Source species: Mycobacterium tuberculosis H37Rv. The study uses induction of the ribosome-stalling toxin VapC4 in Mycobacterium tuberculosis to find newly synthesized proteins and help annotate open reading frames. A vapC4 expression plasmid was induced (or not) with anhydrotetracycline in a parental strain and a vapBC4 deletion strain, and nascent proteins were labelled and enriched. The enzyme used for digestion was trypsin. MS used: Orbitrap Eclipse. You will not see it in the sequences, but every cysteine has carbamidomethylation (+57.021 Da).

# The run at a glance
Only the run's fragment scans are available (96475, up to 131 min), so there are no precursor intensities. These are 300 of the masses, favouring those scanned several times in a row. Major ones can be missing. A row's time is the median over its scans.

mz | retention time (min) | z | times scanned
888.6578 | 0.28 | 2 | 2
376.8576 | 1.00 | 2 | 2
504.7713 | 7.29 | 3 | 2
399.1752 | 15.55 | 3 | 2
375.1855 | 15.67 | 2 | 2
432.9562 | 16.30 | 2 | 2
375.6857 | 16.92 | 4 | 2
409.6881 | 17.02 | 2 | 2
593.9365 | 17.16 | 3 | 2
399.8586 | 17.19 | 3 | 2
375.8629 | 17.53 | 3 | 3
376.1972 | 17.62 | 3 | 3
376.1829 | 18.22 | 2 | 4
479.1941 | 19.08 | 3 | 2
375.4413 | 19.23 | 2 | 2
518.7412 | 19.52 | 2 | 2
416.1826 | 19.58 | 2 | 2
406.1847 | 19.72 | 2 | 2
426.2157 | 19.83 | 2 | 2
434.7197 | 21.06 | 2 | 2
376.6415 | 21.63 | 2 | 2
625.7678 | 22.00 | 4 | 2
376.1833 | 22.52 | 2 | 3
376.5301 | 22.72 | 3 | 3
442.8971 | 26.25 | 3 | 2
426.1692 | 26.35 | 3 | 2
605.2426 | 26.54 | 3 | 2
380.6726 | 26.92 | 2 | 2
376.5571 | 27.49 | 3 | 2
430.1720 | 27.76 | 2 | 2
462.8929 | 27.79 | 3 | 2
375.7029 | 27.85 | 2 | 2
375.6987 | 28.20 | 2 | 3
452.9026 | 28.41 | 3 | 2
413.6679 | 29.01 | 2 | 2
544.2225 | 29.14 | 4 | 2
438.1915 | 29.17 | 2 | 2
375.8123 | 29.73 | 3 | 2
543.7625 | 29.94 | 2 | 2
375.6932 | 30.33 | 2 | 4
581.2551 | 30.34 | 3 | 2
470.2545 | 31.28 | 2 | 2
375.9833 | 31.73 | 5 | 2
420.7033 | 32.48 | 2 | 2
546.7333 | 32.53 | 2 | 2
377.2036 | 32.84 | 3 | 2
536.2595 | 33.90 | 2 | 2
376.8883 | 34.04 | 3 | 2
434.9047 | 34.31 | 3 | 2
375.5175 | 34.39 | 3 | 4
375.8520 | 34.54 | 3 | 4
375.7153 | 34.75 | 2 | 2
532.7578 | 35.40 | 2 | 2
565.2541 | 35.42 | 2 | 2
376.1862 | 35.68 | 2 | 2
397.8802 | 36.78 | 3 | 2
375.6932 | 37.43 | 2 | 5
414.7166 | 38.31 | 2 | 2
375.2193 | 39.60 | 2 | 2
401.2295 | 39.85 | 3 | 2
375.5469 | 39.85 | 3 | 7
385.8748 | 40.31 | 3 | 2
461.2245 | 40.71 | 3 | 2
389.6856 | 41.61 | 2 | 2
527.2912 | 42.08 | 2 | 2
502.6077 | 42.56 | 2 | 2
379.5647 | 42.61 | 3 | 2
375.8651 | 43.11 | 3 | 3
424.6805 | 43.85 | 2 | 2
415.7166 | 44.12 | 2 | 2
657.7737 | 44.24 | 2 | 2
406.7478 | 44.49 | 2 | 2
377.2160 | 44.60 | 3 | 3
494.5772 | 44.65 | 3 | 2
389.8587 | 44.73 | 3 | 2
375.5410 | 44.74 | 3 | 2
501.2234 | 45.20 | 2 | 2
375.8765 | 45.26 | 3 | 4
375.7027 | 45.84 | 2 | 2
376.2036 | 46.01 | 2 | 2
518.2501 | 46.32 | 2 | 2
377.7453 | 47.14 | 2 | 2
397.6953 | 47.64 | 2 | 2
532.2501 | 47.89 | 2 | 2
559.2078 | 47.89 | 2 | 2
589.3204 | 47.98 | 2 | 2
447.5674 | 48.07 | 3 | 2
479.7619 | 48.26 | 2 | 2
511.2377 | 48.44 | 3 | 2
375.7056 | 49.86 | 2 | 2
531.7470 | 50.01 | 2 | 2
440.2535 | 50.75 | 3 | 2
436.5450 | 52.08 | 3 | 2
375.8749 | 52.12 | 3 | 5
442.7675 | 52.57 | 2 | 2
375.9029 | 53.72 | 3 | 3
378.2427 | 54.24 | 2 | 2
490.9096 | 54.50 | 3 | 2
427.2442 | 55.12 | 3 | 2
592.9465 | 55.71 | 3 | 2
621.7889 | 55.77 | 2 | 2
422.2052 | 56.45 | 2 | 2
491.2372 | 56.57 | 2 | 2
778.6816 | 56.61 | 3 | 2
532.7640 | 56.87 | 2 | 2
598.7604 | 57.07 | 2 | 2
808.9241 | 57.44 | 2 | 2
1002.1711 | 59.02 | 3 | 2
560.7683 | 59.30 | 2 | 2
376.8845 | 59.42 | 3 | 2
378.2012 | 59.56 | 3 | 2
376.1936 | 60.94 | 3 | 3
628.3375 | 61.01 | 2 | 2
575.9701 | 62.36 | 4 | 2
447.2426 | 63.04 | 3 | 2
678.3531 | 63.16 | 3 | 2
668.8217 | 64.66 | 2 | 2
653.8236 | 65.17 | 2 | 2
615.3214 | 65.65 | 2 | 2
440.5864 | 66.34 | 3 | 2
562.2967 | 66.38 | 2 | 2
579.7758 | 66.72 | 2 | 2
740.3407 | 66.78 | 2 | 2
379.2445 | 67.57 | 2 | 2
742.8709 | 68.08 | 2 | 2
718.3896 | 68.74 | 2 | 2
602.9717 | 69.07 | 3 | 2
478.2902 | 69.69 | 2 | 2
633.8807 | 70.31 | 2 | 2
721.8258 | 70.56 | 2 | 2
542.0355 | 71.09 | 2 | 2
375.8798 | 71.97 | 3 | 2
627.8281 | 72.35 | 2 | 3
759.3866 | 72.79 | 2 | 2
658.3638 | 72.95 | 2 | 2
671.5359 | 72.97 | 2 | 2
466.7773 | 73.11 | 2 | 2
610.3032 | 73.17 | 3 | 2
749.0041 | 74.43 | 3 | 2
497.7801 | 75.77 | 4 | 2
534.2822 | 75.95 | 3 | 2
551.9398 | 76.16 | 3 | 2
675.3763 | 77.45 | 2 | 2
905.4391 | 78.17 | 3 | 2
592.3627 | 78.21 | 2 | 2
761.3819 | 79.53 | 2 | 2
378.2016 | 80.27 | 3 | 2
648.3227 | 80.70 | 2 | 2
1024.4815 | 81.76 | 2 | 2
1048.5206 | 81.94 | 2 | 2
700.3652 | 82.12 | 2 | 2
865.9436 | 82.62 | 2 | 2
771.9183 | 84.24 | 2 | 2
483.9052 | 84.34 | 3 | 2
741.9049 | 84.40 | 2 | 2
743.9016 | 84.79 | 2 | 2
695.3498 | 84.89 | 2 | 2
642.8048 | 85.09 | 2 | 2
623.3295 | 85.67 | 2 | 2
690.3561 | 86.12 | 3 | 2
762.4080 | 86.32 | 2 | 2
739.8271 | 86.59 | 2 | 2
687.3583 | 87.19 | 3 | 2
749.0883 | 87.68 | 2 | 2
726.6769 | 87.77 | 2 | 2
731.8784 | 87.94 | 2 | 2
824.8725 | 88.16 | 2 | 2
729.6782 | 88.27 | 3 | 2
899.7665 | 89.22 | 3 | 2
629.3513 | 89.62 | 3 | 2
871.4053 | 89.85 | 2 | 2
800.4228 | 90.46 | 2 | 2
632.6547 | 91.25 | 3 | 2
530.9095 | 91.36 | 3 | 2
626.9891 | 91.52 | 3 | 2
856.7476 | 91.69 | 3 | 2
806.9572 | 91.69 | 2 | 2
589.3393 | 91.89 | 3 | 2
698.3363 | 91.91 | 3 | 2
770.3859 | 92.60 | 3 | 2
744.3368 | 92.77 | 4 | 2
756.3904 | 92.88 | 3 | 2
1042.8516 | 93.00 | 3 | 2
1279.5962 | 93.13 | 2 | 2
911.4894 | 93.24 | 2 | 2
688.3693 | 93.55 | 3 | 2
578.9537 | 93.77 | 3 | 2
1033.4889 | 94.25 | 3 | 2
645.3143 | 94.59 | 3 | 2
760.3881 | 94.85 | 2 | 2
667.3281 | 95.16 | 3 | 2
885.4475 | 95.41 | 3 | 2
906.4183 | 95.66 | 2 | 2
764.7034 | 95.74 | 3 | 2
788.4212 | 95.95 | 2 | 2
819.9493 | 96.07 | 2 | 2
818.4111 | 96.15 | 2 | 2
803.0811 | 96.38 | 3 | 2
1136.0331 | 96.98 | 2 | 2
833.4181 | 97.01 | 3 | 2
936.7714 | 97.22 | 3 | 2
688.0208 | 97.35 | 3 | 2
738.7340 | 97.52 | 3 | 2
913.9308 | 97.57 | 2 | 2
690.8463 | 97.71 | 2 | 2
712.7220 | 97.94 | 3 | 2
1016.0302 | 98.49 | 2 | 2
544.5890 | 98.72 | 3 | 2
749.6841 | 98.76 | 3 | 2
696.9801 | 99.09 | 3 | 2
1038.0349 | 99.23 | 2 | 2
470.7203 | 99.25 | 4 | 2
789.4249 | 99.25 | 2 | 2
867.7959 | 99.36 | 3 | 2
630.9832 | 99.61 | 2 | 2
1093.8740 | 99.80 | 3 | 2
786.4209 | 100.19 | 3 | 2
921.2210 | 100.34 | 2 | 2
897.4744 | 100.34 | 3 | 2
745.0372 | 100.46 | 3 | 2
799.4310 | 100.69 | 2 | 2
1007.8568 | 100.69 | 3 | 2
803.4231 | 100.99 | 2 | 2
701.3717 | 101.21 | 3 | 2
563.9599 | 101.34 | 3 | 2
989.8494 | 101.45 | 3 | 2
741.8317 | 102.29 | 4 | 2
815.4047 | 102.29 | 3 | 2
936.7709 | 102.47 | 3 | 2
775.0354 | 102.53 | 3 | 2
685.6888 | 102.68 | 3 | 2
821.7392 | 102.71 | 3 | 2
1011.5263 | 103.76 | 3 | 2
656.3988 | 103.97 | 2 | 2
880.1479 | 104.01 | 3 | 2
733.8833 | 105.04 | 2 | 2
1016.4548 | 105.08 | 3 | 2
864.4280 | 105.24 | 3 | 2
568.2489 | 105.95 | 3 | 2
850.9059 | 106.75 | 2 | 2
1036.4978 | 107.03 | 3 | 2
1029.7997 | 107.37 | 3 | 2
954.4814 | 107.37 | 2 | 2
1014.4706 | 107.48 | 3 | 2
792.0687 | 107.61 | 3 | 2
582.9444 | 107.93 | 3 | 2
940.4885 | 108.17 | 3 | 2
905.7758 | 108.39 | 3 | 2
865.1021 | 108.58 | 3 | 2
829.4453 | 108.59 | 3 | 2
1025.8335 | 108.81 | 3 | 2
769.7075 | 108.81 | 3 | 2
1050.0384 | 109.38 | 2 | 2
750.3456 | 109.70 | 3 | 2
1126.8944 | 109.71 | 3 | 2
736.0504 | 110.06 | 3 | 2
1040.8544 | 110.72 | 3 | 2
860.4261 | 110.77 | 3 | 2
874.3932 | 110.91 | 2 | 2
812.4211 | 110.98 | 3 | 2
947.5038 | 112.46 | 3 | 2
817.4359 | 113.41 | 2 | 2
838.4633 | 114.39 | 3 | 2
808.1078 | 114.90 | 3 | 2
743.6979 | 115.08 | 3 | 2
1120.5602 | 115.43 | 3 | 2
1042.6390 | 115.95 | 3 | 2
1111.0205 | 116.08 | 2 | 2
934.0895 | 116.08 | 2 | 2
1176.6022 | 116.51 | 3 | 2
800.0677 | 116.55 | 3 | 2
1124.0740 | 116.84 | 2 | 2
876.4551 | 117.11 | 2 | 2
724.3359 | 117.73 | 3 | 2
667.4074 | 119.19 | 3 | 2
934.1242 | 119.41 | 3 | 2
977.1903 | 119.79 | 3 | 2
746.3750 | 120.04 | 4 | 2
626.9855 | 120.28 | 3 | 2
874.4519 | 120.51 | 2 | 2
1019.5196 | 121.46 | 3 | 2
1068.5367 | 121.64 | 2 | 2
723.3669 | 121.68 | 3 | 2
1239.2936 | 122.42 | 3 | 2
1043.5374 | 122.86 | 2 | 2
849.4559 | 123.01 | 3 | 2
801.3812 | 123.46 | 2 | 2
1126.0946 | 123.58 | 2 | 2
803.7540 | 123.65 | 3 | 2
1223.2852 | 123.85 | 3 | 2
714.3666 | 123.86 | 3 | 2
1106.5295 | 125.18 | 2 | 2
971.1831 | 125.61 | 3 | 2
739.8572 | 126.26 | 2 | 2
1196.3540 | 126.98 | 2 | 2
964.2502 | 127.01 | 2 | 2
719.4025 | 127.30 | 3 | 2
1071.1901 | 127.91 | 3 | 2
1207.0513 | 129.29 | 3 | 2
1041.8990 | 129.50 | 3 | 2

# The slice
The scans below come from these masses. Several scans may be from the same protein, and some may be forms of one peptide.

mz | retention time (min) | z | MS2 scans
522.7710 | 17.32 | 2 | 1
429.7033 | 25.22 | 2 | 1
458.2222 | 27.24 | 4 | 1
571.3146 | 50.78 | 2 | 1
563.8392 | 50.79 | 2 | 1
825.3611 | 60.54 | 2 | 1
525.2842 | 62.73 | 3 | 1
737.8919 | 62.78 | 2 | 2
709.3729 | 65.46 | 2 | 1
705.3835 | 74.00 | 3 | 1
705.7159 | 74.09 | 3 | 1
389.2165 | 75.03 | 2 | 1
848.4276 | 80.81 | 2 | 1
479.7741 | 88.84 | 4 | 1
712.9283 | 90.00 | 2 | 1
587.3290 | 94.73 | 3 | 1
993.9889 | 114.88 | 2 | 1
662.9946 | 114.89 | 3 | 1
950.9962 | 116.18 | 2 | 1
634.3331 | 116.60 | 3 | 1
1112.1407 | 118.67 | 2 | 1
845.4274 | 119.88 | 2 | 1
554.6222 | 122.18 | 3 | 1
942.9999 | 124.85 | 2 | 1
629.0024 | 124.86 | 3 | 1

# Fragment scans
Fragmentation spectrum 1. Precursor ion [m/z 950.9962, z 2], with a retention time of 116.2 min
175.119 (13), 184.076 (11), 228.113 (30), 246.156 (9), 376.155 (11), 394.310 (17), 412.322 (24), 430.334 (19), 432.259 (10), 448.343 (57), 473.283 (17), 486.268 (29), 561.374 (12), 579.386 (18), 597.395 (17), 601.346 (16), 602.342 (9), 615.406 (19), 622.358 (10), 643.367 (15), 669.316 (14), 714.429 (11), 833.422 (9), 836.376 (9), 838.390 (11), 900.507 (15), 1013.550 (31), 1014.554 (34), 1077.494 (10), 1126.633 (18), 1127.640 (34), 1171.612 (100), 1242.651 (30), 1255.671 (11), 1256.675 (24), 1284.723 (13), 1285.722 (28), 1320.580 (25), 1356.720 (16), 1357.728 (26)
Peaks accounted for:
- 175.119: y1 +R
- 432.259: y4 +AVS
- 1171.612: y10
- 1242.651: y11 +A
Putative IDs:
* AVLDM(+15.99)LAPWEVLDAVSR (confidence 90%)
From: tRNA (adenine(58)-N(1))-methyltransferase TrmI (trmI, P9WFZ1)

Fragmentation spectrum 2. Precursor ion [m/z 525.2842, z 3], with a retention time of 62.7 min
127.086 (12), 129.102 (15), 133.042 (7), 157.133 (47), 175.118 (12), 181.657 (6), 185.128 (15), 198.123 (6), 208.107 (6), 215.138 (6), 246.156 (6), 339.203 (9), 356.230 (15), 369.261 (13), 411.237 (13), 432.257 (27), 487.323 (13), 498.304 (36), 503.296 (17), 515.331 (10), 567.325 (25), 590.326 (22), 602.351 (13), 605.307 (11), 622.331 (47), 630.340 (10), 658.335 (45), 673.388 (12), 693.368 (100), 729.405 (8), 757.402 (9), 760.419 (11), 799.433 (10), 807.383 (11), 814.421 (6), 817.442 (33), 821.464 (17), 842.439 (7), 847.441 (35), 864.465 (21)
Peaks accounted for:
- 487.323: y4
- 602.351: y5 +D
- 673.388: y6 +A
- 760.419: y7 +S
- 817.442: y8 +G
- 369.261: b3 +RLV
- 498.304: b4 +E
- 658.335: b5 +C
- 757.402: b6 +V
- 814.421: b7 +G
- 129.102: y1-H2O
- 799.433: y8-H2O
- 127.086: b2-NH3++
- 630.340: a5
- 729.405: a6
- 133.042: immonium C(cam)
Putative IDs:
* RLVECVGSADVQLK (confidence 99%)
From: Monoacylglycerol lipase (Rv0183, O07427)

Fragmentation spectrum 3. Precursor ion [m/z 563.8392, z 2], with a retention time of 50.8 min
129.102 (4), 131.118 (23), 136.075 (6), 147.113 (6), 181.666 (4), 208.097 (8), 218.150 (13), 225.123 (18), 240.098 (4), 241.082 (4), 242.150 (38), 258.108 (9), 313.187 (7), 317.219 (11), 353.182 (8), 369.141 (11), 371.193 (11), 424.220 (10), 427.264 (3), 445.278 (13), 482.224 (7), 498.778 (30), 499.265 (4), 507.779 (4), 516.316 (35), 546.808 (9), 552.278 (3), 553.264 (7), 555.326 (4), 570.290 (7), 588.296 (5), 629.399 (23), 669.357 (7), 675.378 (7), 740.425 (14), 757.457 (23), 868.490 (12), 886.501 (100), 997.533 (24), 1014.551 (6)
Peaks accounted for:
- 242.150: b3 +LGA
- 313.187: b4 +A
- 570.290: b6 +QE
- 868.490: y7-NH3
- 498.778: y9-NH3++
- 424.220: b5-NH3
- 552.278: b6-H2O
- 553.264: b6-NH3
- 555.326: parent-NH3++
Putative IDs:
* LGAAQERLLR (confidence 90%)
From: Uncharacterized protein (ERS007657_02206, A0A654U1G9)
Likely co-fragmented peptide: LQEQLAQVAK (2+, m/z 564.32): y1 147.113, y2 218.150, y3 317.219, b3 371.193, y4 445.278, y5 516.316, y6 629.399, y7 757.457, y8 886.501, y9 1014.551

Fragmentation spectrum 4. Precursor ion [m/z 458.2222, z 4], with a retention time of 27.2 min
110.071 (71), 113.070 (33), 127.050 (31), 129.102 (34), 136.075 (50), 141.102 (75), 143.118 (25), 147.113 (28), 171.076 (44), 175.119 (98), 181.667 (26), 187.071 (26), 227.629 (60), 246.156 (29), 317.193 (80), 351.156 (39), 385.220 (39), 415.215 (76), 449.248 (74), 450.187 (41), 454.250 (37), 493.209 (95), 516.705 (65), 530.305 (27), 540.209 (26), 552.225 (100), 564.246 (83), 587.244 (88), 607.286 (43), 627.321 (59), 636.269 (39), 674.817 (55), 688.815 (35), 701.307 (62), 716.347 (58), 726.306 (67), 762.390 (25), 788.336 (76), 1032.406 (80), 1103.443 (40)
Peaks accounted for:
- 175.119: y1 +R
- 246.156: y2 +A
- 317.193: y3 +A
- 454.250: y4 +H
- 227.629: y4++
- 415.215: y11+++
- 587.244: b5
- 607.286: b11++
- 688.815: b12++ +Y
- 385.220: internal DLR
- 110.071: immonium H
- 136.075: immonium Y
Putative IDs:
* REEGDLRENGGYHAAR (confidence 90%)
From: Transcription elongation factor GreA (greA, P9WMT9)

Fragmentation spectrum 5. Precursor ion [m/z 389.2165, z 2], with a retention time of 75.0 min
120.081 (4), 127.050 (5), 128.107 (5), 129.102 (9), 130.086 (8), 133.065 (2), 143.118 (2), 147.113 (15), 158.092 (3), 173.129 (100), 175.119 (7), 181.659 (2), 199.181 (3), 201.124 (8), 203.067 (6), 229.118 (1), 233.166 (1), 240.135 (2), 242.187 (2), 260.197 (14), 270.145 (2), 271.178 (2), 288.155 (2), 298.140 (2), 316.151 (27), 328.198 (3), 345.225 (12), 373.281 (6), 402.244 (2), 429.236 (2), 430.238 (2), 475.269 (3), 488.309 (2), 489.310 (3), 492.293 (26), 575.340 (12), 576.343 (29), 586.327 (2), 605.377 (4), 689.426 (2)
Peaks accounted for:
- 175.119: y1 +R
- 345.225: y3 +GL
- 492.293: y4 +F
- 605.377: y5 +I
- 158.092: y1-NH3
- 271.178: y2-NH3
- 328.198: y3-NH3
- 475.269: y4-NH3
- 120.081: immonium F
Putative IDs:
* GDIFGLR (confidence 99%)
From: Probable cytochrome c oxidase subunit 3 (ctaE, P9WP67)
Likely co-fragmented peptide: SLSDLLK (2+, m/z 388.23): y1 147.113, b2 201.124, y2 260.197, b3 288.155, y3 373.281, y4 488.309, y5 575.340

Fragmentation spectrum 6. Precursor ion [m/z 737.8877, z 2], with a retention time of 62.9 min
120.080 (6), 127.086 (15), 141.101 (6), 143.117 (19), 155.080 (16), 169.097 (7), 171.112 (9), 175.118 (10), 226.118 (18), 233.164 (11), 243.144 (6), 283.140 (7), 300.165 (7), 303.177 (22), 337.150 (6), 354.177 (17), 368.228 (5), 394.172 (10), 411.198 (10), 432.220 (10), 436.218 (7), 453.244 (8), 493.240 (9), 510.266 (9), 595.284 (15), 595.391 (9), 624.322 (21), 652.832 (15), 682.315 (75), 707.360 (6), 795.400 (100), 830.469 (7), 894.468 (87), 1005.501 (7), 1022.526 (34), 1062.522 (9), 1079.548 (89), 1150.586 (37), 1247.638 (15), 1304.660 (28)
Peaks accounted for:
- 175.118: y1 +R
- 303.177: y2 +Q
- 432.220: y3 +E
- 595.284: y4 +Y
- 682.315: y5 +S
- 795.400: y6 +I
- 894.468: y7 +V
- 1022.526: y8 +Q
- 1079.548: y9 +G
- 1150.586: y10 +A
- 1247.638: y11 +P
- 624.322: y11++
- 1304.660: y12 +G
- 652.832: y12++
- 171.112: b2 +AV
- 453.244: b6
- 1005.501: y8-NH3
- 1062.522: y9-NH3
- 143.117: a2
- 127.086: internal GP-CO
- 141.101: internal PA-CO
- 155.080: internal GP
- 169.097: internal PA
- 226.118: internal GPA
- 283.140: internal GPAG
- 354.177: internal PAGQ
Putative IDs:
* AVGPAGQVISYEQR (confidence 99%)
From: tRNA (adenine(58)-N(1))-methyltransferase TrmI (trmI, P9WFZ1)

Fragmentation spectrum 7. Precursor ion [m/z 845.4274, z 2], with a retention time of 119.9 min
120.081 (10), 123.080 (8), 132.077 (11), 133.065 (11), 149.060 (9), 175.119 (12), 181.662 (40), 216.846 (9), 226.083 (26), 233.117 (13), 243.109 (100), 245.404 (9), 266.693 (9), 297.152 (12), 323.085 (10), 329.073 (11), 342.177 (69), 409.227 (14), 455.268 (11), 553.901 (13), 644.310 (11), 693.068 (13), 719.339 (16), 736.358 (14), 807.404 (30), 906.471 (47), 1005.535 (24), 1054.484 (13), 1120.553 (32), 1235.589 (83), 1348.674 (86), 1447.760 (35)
Peaks accounted for:
- 175.119: y1 +R
- 736.358: y5
- 807.404: y6 +A
- 906.471: y7 +V
- 1005.535: y8 +V
- 1120.553: y9 +D
- 1235.589: y10 +D
- 1348.674: y11 +L
- 1447.760: y12 +V
- 243.109: b2 +NQ
- 342.177: b3 +V
- 455.268: b4 +L
- 719.339: y5-NH3
- 226.083: b2-NH3
Putative IDs:
* NQVLDDVVAW(+31.99)LTER (confidence 85%)
From: Monoacylglycerol lipase (Rv0183, O07427)

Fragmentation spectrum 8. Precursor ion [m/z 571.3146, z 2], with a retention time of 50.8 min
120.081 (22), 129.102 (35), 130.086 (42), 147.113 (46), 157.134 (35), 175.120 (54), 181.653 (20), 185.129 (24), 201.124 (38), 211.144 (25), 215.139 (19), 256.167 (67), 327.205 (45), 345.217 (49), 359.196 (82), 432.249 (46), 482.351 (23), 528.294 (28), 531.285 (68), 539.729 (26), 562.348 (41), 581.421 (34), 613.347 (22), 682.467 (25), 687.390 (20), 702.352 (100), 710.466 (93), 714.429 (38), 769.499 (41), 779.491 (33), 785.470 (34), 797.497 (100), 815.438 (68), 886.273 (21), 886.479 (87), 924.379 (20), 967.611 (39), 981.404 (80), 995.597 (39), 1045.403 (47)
Peaks accounted for:
- 147.113: y1 +K
- 531.285: y5
- 702.352: y7 +GN
- 815.438: y8 +I
- 886.479: y9 +A
- 256.167: b3 +AAI
- 327.205: b4 +A
- 129.102: y1-H2O
- 130.086: y1-NH3
- 201.124: y2-NH3
Putative IDs:
* AAIAIGNPDTAK (confidence 90%)
From: Uncharacterized protein Rv2079 (Rv2079, P9WLK7) (or a close relative)
Likely co-fragmented peptide: RLVIVESPTK (2+, m/z 571.35): y3 345.217, y4 432.249, b4 482.351, b5 581.421, b6 710.466, b7 797.497, b9 995.597

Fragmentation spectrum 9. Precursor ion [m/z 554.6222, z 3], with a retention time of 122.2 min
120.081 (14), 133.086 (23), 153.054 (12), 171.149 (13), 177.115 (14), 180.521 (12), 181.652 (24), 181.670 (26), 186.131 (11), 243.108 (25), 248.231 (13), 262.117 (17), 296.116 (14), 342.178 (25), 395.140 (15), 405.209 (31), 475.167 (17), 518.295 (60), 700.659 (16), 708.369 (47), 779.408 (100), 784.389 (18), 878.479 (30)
Relative to scan 7, this peptide measures about 28.00 Da lighter. Recurring here: that scan's b2 and b3. Shifted by that mass: scan 7's y5 to 708.369, y6 to 779.408, y7 to 878.479.
Peaks accounted for:
- 405.209: y3 +TER
- 518.295: y4 +L
- 708.369: y5 +W(+3.99)
- 779.408: y6 +A
- 878.479: y7 +V
- 243.108: b2 +NQ
- 342.178: b3 +V
- 784.389: b7
Putative IDs:
* NQVLDDVVAW(+3.99)LTER (confidence 90%)
From: Monoacylglycerol lipase (Rv0183, O07427)

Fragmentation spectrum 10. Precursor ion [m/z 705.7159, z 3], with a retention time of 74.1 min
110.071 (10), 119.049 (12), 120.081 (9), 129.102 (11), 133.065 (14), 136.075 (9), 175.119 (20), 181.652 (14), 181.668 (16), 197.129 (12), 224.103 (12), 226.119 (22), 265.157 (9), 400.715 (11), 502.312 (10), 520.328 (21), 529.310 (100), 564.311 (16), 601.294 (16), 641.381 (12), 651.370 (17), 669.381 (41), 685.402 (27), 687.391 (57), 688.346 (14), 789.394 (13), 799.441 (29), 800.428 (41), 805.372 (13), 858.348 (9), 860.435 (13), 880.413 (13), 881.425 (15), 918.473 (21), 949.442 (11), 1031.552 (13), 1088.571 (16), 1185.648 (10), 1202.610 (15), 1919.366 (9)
Peaks accounted for:
- 175.119: y1 +R
- 529.310: y5
- 265.157: y5++
- 685.402: y7 +GV
- 800.428: y8 +N(+0.98)
- 400.715: y8++
- 564.311: b5
- 918.473: b8 +PEQ
- 1031.552: b9 +I
- 1088.571: b10 +G
- 1202.610: b11 +N
- 110.071: immonium H
Putative IDs:
* LIAEHPEQIGNLN(+0.98)GVPVSAR (confidence 55%)
* LIAEHPEQIGNLNGVPVSAR selected as M+1 (confidence 30%)
From: Uncharacterized protein Rv2079 (Rv2079, P9WLK7) (or a close relative)

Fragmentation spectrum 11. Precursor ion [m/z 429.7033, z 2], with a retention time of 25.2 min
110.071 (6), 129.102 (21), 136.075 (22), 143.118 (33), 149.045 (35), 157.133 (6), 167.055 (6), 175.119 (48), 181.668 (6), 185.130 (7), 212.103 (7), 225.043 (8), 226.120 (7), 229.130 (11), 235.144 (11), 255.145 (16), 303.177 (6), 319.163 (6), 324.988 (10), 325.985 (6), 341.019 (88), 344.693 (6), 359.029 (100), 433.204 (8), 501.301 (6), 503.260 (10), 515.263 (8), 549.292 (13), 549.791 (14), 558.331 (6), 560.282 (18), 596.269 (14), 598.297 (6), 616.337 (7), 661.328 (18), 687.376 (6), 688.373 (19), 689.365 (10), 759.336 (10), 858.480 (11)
Peaks accounted for:
- 319.163: y3 +GDK
- 433.204: y4 +N
- 596.269: y5 +Y
- 759.336: y6 +Y
- 129.102: y1-H2O
- 235.144: a2
- 136.075: immonium Y
Putative IDs:
* VYYNGDK (confidence 90%)
From: Transcription elongation factor GreA (greA, P9WMT9)

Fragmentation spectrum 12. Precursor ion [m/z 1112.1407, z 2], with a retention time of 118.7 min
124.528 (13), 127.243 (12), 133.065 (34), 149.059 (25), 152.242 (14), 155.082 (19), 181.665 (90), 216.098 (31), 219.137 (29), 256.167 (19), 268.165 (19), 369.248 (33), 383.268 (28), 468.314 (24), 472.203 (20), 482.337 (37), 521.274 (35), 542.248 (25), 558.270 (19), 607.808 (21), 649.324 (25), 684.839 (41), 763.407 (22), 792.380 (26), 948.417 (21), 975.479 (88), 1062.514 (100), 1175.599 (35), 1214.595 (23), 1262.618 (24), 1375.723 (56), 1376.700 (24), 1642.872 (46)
Peaks accounted for:
- 1375.723: y12
- 1642.872: y15 +PGL
- 383.268: b4
- 482.337: b5 +V
- 792.380: y7-NH3
Putative IDs:
* LLGVVVPGLPVQELDFTAISR (confidence 60%)
From: Monoacylglycerol lipase (Rv0183, O07427), if the peptide is right

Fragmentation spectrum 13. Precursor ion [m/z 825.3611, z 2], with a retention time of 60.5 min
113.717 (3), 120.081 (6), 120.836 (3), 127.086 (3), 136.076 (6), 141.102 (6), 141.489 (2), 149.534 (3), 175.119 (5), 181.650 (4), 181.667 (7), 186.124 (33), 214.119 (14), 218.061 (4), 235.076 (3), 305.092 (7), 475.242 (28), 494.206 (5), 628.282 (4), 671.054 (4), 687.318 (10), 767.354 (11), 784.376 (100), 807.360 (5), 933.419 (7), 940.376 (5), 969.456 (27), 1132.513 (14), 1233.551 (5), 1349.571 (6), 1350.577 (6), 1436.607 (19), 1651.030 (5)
Peaks accounted for:
- 175.119: y1 +R
- 475.242: y3 +NW
- 687.318: y5 +PD
- 784.376: y6 +P
- 969.456: y8 +GQ
- 1132.513: y9 +Y
- 1349.571: y11 +GC
- 1436.607: y12 +S
- 214.119: b2 +NV
- 767.354: y6-NH3
- 186.124: a2
- 218.061: internal GC
- 305.092: internal SGC
- 136.076: immonium Y
- 1350.577: y11 M+1
Putative IDs:
* NVSGCYGQPPDNWR (confidence 99%)
From: tRNA (adenine(58)-N(1))-methyltransferase TrmI (trmI, P9WFZ1)

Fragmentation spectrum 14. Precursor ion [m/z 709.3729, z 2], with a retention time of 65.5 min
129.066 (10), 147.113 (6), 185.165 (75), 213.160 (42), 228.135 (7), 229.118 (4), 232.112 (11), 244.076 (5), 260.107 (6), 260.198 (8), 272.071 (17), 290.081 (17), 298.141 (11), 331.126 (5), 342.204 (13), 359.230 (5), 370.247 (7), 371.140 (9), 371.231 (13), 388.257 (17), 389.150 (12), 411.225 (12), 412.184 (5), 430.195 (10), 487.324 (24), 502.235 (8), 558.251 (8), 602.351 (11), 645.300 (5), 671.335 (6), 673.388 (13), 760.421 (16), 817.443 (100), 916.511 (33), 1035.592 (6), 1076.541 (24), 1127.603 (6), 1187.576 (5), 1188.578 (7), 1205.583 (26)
Against scan 2, the neutral mass is about 156.10 Da lighter. Shared peaks include that scan's y4, y5, y6, y7 and y8. Moved by the same mass: scan 2's b3 to 213.160 (b2 here), b4 to 342.204 (b3 here), b5 to 502.235 (b4 here).
Peaks accounted for:
- 147.113: y1 +K
- 260.198: y2 +L
- 388.257: y3 +Q
- 487.324: y4 +V
- 602.351: y5 +D
- 673.388: y6 +A
- 760.421: y7 +S
- 817.443: y8 +G
- 916.511: y9 +V
- 1076.541: y10 +C
- 1205.583: y11 +E
- 213.160: b2 +LV
- 342.204: b3 +E
- 502.235: b4 +C
- 370.247: y3-H2O
- 371.231: y3-NH3
- 1187.576: y11-H2O
- 185.165: a2
- 228.135: internal VQ
- 229.118: internal VE
- 232.112: internal CV-CO
- 260.107: internal CV
- 272.071: internal EC-H2O
- 290.081: internal EC
- 331.126: internal GSAD
- 371.140: internal VEC-H2O
- 389.150: internal VEC
- 1188.578: y11-H2O M+1
Putative IDs:
* LVECVGSADVQLK (confidence 99%)
From: Monoacylglycerol lipase (Rv0183, O07427)

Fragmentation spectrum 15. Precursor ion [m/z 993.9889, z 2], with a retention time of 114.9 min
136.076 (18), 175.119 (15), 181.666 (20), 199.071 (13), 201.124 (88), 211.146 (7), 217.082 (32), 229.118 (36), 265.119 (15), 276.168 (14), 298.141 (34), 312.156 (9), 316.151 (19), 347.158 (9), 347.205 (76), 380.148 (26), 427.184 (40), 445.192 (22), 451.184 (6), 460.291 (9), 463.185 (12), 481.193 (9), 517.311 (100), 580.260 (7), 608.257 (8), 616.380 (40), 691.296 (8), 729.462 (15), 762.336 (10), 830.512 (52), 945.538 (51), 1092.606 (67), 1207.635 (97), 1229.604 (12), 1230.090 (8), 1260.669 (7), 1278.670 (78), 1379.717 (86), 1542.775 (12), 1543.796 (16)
Peaks accounted for:
- 175.119: y1 +R
- 276.168: y2 +T
- 347.205: y3 +A
- 460.291: y4 +I
- 517.311: y5 +G
- 616.380: y6 +V
- 729.462: y7 +L
- 830.512: y8 +T
- 945.538: y9 +D
- 1092.606: y10 +F
- 1207.635: y11 +D
- 1278.670: y12 +A
- 1379.717: y13 +T
- 1542.775: y14 +Y
- 229.118: b2 +DI
- 316.151: b3 +S
- 445.192: b4 +E
- 608.257: b5 +Y
- 1260.669: y12-H2O
- 298.141: b3-H2O
- 427.184: b4-H2O
- 691.296: b6-H2O
- 762.336: b7-H2O
- 201.124: a2
- 580.260: a5
- 199.071: internal SE-H2O
- 217.082: internal SE
- 265.119: internal YT
- 380.148: internal SEY
- 451.184: internal YTAD
- 481.193: internal SEYT
- 136.076: immonium Y
Putative IDs:
* DISEYTADFDTLVGIATR (confidence 99%)
From: Monoacylglycerol lipase (Rv0183, O07427)

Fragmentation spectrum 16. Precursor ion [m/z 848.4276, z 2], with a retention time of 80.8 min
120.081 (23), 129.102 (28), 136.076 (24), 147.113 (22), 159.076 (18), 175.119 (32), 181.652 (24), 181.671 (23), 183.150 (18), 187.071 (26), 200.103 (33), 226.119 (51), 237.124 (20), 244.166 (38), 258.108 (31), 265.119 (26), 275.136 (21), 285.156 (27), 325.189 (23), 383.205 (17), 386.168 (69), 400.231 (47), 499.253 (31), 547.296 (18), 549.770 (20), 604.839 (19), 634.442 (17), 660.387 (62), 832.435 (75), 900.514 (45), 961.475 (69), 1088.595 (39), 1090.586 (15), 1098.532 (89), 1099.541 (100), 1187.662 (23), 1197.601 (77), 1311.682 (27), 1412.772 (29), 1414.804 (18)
Peaks accounted for:
- 175.119: y1 +R
- 400.231: y4 +PGA
- 547.296: y5 +F
- 660.387: y6 +I
- 832.435: y8 +GD
- 961.475: y9 +E
- 1098.532: y10 +H
- 549.770: y10++
- 1197.601: y11 +V
- 187.071: b2 +DA
- 258.108: b3 +A
- 386.168: b4 +Q
- 499.253: b5 +I
- 383.205: y4-NH3
- 159.076: a2
- 200.103: internal AQ
- 226.119: internal PGA
- 120.081: immonium F
- 1099.541: y10 M+1
Putative IDs:
* DAAQIVHEGDIFPGAR (confidence 99%)
From: tRNA (adenine(58)-N(1))-methyltransferase TrmI (trmI, P9WFZ1)

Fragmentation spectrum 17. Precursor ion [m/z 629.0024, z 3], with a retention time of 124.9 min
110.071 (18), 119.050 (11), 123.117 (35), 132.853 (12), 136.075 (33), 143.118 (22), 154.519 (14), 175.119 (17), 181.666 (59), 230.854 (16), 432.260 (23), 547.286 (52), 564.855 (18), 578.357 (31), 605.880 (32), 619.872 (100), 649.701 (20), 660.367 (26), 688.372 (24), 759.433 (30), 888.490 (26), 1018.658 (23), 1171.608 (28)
Relative to scan 1, the neutral mass is about 15.99 Da lighter. Shared peaks include scan 1's y1, y4 and y10.
Peaks accounted for:
- 175.119: y1 +R
- 432.260: y4 +AVS
- 547.286: y5 +D
- 660.367: y6 +L
- 759.433: y7 +V
- 888.490: y8 +E
- 1171.608: y10 +PW
- 143.118: a2
Putative IDs:
* AVLDMLAPWEVLDAVSR (confidence 90%)
From: tRNA (adenine(58)-N(1))-methyltransferase TrmI (trmI, P9WFZ1)

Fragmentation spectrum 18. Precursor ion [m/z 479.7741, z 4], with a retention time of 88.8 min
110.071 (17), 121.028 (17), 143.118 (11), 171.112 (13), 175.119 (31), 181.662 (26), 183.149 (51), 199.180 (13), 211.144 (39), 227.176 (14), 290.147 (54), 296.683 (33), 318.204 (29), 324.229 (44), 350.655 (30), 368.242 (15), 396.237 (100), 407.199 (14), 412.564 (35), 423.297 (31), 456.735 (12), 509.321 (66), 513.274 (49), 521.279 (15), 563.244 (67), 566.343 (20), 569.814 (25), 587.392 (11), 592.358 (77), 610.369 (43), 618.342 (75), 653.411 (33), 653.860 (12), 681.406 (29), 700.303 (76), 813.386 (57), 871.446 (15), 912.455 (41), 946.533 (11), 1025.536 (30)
Peaks accounted for:
- 175.119: y1 +R
- 290.147: y2 +D
- 563.244: y5 +GTD
- 700.303: y6 +H
- 350.655: y6++
- 813.386: y7 +L
- 407.199: y7++
- 912.455: y8 +V
- 456.735: y8++
- 1025.536: y9 +L
- 513.274: y9++
- 569.814: y10++ +L
- 618.342: y11++ +P
- 412.564: y11+++
- 653.860: y12++ +A
- 396.237: b4
- 509.321: b5 +L
- 610.369: b6 +T
- 681.406: b7 +A
- 592.358: b6-H2O
- 296.683: b6-H2O++
- 368.242: a4
- 653.411: a7
- 183.149: internal PL-CO
- 199.180: internal LL-CO
- 211.144: internal PL
- 227.176: internal LL
- 324.229: internal PLL
- 423.297: internal PLLV
- 110.071: immonium H
Putative IDs:
* RAPALTAPLLVLHGTDDR (confidence 99%)
From: Monoacylglycerol lipase (Rv0183, O07427)

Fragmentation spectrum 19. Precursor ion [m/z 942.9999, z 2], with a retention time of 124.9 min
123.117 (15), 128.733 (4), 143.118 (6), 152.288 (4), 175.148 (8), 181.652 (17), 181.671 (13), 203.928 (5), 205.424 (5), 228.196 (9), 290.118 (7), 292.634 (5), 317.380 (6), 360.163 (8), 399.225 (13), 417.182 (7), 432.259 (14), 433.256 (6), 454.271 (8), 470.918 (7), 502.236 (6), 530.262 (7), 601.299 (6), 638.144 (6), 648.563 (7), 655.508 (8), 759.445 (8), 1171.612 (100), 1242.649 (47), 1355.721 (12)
The same neutral mass as scan 17, in a different charge state and at about the same time. Recurring here: that scan's y4, y7 and y10.
Peaks accounted for:
- 432.259: y4
- 759.445: y7 +VLD
- 1171.612: y10 +PWE
- 1242.649: y11 +A
- 1355.721: y12 +L
- 399.225: b4
- 530.262: b5 +M
- 143.118: a2
Putative IDs:
* AVLDMLAPWEVLDAVSR (confidence 90%)
From: tRNA (adenine(58)-N(1))-methyltransferase TrmI (trmI, P9WFZ1)

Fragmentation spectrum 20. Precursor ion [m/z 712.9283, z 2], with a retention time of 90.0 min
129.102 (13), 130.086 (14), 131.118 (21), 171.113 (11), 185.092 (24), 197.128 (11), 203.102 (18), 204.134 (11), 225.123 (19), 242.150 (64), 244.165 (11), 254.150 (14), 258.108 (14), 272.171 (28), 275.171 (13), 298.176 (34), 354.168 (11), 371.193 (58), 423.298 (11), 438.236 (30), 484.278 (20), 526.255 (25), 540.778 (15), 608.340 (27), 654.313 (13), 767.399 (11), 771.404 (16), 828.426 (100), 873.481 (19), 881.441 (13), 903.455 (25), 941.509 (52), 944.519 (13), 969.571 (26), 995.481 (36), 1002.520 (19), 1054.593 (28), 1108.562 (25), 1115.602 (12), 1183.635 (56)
Peaks accounted for:
- 244.165: y2 +PK
- 969.571: y9
- 129.102: y1-H2O
- 130.086: y1-NH3
- 254.150: b3-H2O
Putative IDs:
* VTAALGVQSLQLPK (confidence 60%)
From: Uncharacterized protein Rv2079 (Rv2079, P9WLK7) (or a close relative), if the peptide is right
Likely co-fragmented peptide: LQELIGYGLYAGK (2+, m/z 712.89): y2 204.134, b2 242.150, y3 275.171, b3 371.193, y4 438.236, b4 484.278, y6 608.340, y7 771.404, y8 828.426, y9 941.509, y10 1054.593, y11 1183.635

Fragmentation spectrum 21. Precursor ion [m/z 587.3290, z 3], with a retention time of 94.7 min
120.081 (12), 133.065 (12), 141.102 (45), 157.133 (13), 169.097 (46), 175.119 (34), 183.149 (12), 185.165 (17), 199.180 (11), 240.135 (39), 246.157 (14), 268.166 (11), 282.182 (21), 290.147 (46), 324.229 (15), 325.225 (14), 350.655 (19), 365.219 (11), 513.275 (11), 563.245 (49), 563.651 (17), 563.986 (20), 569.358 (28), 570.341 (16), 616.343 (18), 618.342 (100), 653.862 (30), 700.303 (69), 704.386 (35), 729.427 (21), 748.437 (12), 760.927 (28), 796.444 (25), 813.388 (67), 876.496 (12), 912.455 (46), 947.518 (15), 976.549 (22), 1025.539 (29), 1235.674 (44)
Compared with scan 18, the neutral mass is about 156.10 Da lighter. Recurring here: scan 18's y6, y6++, y7, y8, y9, y9++, y11++ and y12++. Moved by the same mass: scan 18's b4 to 240.135 (b3 here).
Peaks accounted for:
- 175.119: y1 +R
- 290.147: y2 +D
- 563.245: y5 +GTD
- 700.303: y6 +H
- 350.655: y6++
- 813.388: y7 +L
- 912.455: y8 +V
- 1025.539: y9 +L
- 513.275: y9++
- 1235.674: y11 +PL
- 618.342: y11++
- 653.862: y12++ +A
- 704.386: y13++ +T
- 760.927: y14++ +L
- 796.444: y15++ +A
- 563.651: y16+++ +P
- 169.097: b2 +AP
- 240.135: b3 +A
- 141.102: a2
- 282.182: internal PAL
- 324.229: internal PLL
- 563.986: y16+++ M+1
Putative IDs:
* APALTAPLLVLHGTDDR (confidence 99%)
From: Monoacylglycerol lipase (Rv0183, O07427)

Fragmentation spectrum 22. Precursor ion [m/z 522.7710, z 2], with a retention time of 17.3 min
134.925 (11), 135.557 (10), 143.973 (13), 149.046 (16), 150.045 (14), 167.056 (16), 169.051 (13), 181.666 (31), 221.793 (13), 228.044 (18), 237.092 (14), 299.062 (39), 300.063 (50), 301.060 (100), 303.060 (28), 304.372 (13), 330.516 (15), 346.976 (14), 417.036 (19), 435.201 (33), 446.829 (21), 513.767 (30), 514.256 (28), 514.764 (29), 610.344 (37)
Peaks accounted for:
- 610.344: y5
- 435.201: b3 +RYD
- 513.767: parent-H2O++
- 514.256: parent-NH3++
Putative IDs:
* RYDHVAQR (confidence 60%)
From: Monoacylglycerol lipase (Rv0183, O07427), if the peptide is right

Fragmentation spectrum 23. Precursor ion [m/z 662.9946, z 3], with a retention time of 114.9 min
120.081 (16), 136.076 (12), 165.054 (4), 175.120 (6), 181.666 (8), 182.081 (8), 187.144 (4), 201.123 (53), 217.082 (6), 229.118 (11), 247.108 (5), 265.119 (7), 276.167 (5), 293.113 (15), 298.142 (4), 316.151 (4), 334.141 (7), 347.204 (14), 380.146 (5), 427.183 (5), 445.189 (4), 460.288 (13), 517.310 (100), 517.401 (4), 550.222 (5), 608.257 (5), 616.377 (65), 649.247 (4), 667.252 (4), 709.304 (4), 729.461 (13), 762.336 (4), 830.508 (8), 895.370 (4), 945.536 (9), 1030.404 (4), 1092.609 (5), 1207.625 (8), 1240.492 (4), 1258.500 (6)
Same neutral mass as scan 15, in a different charge state and at about the same time. Shared peaks include that scan's y4, y5, y6, y7, y8, y9, y10 and y11.
Peaks accounted for:
- 175.120: y1 +R
- 276.167: y2 +T
- 347.204: y3 +A
- 460.288: y4 +I
- 517.310: y5 +G
- 616.377: y6 +V
- 729.461: y7 +L
- 830.508: y8 +T
- 945.536: y9 +D
- 1092.609: y10 +F
- 1207.625: y11 +D
- 229.118: b2 +DI
- 316.151: b3 +S
- 445.189: b4 +E
- 608.257: b5 +Y
- 709.304: b6 +T
- 895.370: b8 +AD
- 1258.500: b11 +FDT
- 298.142: b3-H2O
- 427.183: b4-H2O
- 762.336: b7-H2O
- 1240.492: b11-H2O
- 201.123: a2
- 217.082: internal SE
- 247.108: internal YT-H2O
- 265.119: internal YT
- 293.113: internal EY
- 334.141: internal ADF
- 380.146: internal SEY
- 120.081: immonium F
- 136.076: immonium Y
Putative IDs:
* DISEYTADFDTLVGIATR (confidence 99%)
From: Monoacylglycerol lipase (Rv0183, O07427)

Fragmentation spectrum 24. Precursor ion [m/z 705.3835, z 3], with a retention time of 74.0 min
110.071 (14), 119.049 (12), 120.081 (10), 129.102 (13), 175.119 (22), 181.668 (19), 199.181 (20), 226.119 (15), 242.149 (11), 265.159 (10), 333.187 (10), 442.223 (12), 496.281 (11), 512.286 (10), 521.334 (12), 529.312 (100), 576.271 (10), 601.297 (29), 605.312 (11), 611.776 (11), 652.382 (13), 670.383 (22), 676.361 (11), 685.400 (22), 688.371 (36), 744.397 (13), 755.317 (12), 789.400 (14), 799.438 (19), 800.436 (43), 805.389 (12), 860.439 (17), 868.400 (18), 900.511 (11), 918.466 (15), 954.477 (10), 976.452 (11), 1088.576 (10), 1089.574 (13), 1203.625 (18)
Peaks accounted for:
- 175.119: y1 +R
- 333.187: y3 +SA
- 529.312: y5 +PV
- 265.159: y5++
- 685.400: y7 +GV
- 799.438: y8 +N
- 918.466: b8
- 1088.576: b10 +IG
- 512.286: y5-NH3
- 199.181: a2
- 110.071: immonium H
- 1089.574: b10 M+1
Putative IDs:
* LIAEHPEQIGNLNGVPVSAR (confidence 90%)
From: Uncharacterized protein Rv2079 (Rv2079, P9WLK7) (or a close relative)

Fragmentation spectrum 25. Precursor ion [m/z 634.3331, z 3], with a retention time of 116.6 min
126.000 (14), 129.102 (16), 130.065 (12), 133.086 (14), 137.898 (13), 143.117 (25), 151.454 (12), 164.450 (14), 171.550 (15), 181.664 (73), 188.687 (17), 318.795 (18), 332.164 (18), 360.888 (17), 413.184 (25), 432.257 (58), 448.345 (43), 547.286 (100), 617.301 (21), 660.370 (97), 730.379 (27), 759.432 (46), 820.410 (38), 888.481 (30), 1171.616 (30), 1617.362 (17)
Against scan 17, this peptide measures about 15.99 Da heavier. Recurring here: that scan's y4, y5, y6, y7, y8 and y10.
Peaks accounted for:
- 432.257: y4
- 547.286: y5 +D
- 660.370: y6 +L
- 759.432: y7 +V
- 888.481: y8 +E
- 1171.616: y10 +PW
- 730.379: b7
- 143.117: a2
- 332.164: internal M(+15.99)LA
- 413.184: internal PWE
Putative IDs:
* AVLDM(+15.99)LAPWEVLDAVSR (confidence 90%)
From: tRNA (adenine(58)-N(1))-methyltransferase TrmI (trmI, P9WFZ1)

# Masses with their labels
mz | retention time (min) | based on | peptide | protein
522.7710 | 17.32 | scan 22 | RYDHVAQR (uncertain) | Rv0183, if the peptide is right
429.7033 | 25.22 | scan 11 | VYYNGDK | greA
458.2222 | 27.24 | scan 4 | REEGDLRENGGYHAAR | greA
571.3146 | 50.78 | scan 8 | AAIAIGNPDTAK | Rv2079 (or a close relative)
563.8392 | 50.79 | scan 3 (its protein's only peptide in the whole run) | LGAAQERLLR | Uncharacterized protein (A0A654U1G9) (rests on one peptide)
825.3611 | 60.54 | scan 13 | NVSGCYGQPPDNWR | trmI
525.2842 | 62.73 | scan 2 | RLVECVGSADVQLK | Rv0183
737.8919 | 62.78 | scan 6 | AVGPAGQVISYEQR | trmI
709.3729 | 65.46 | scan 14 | LVECVGSADVQLK | Rv0183
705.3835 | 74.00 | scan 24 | LIAEHPEQIGNLNGVPVSAR | Rv2079 (or a close relative)
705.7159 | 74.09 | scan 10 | LIAEHPEQIGNLN(+0.98)GVPVSAR (uncertain) | Rv2079 (or a close relative)
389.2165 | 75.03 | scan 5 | GDIFGLR | ctaE
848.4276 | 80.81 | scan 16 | DAAQIVHEGDIFPGAR | trmI
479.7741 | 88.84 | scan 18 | RAPALTAPLLVLHGTDDR | Rv0183
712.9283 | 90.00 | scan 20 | VTAALGVQSLQLPK (uncertain) | Rv2079 (or a close relative), if the peptide is right
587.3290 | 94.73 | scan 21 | APALTAPLLVLHGTDDR | Rv0183
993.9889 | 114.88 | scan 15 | DISEYTADFDTLVGIATR | Rv0183
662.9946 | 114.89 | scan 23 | DISEYTADFDTLVGIATR | Rv0183
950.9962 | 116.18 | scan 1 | AVLDM(+15.99)LAPWEVLDAVSR | trmI
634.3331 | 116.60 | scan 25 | AVLDM(+15.99)LAPWEVLDAVSR | trmI
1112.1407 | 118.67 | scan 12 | LLGVVVPGLPVQELDFTAISR (uncertain) | Rv0183, if the peptide is right
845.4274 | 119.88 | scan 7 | NQVLDDVVAW(+31.99)LTER | Rv0183
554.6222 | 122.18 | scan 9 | NQVLDDVVAW(+3.99)LTER | Rv0183
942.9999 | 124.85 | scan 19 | AVLDMLAPWEVLDAVSR | trmI
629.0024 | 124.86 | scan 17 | AVLDMLAPWEVLDAVSR | trmI

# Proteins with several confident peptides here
- Scans 1, 6, 13, 16, 17, 19 and 25: 4 peptides of tRNA (adenine(58)-N(1))-methyltransferase TrmI (trmI, P9WFZ1). These scans cover residues 87-102, 120-133, 143-156 and 175-191 of its 280 residues.
- Scans 2, 7, 9, 14, 15, 18, 21 and 23: 6 peptides of Monoacylglycerol lipase (Rv0183, O07427). These scans cover residues 80-97, 210-227, 236-249 and 265-278 of its 279 residues. Scans 12 and 22 may belong here too.
- Scans 4 and 11: 2 peptides of Transcription elongation factor GreA (greA, P9WMT9). These scans cover residues 39-54 and 94-100 of its 164 residues.
- Scans 8, 10 and 24: 2 peptides of Uncharacterized protein Rv2079 (Rv2079, P9WLK7). These scans cover residues 247-266 and 352-363 of its 656 residues. Each could also come from a close relative. Scan 20 may belong here too.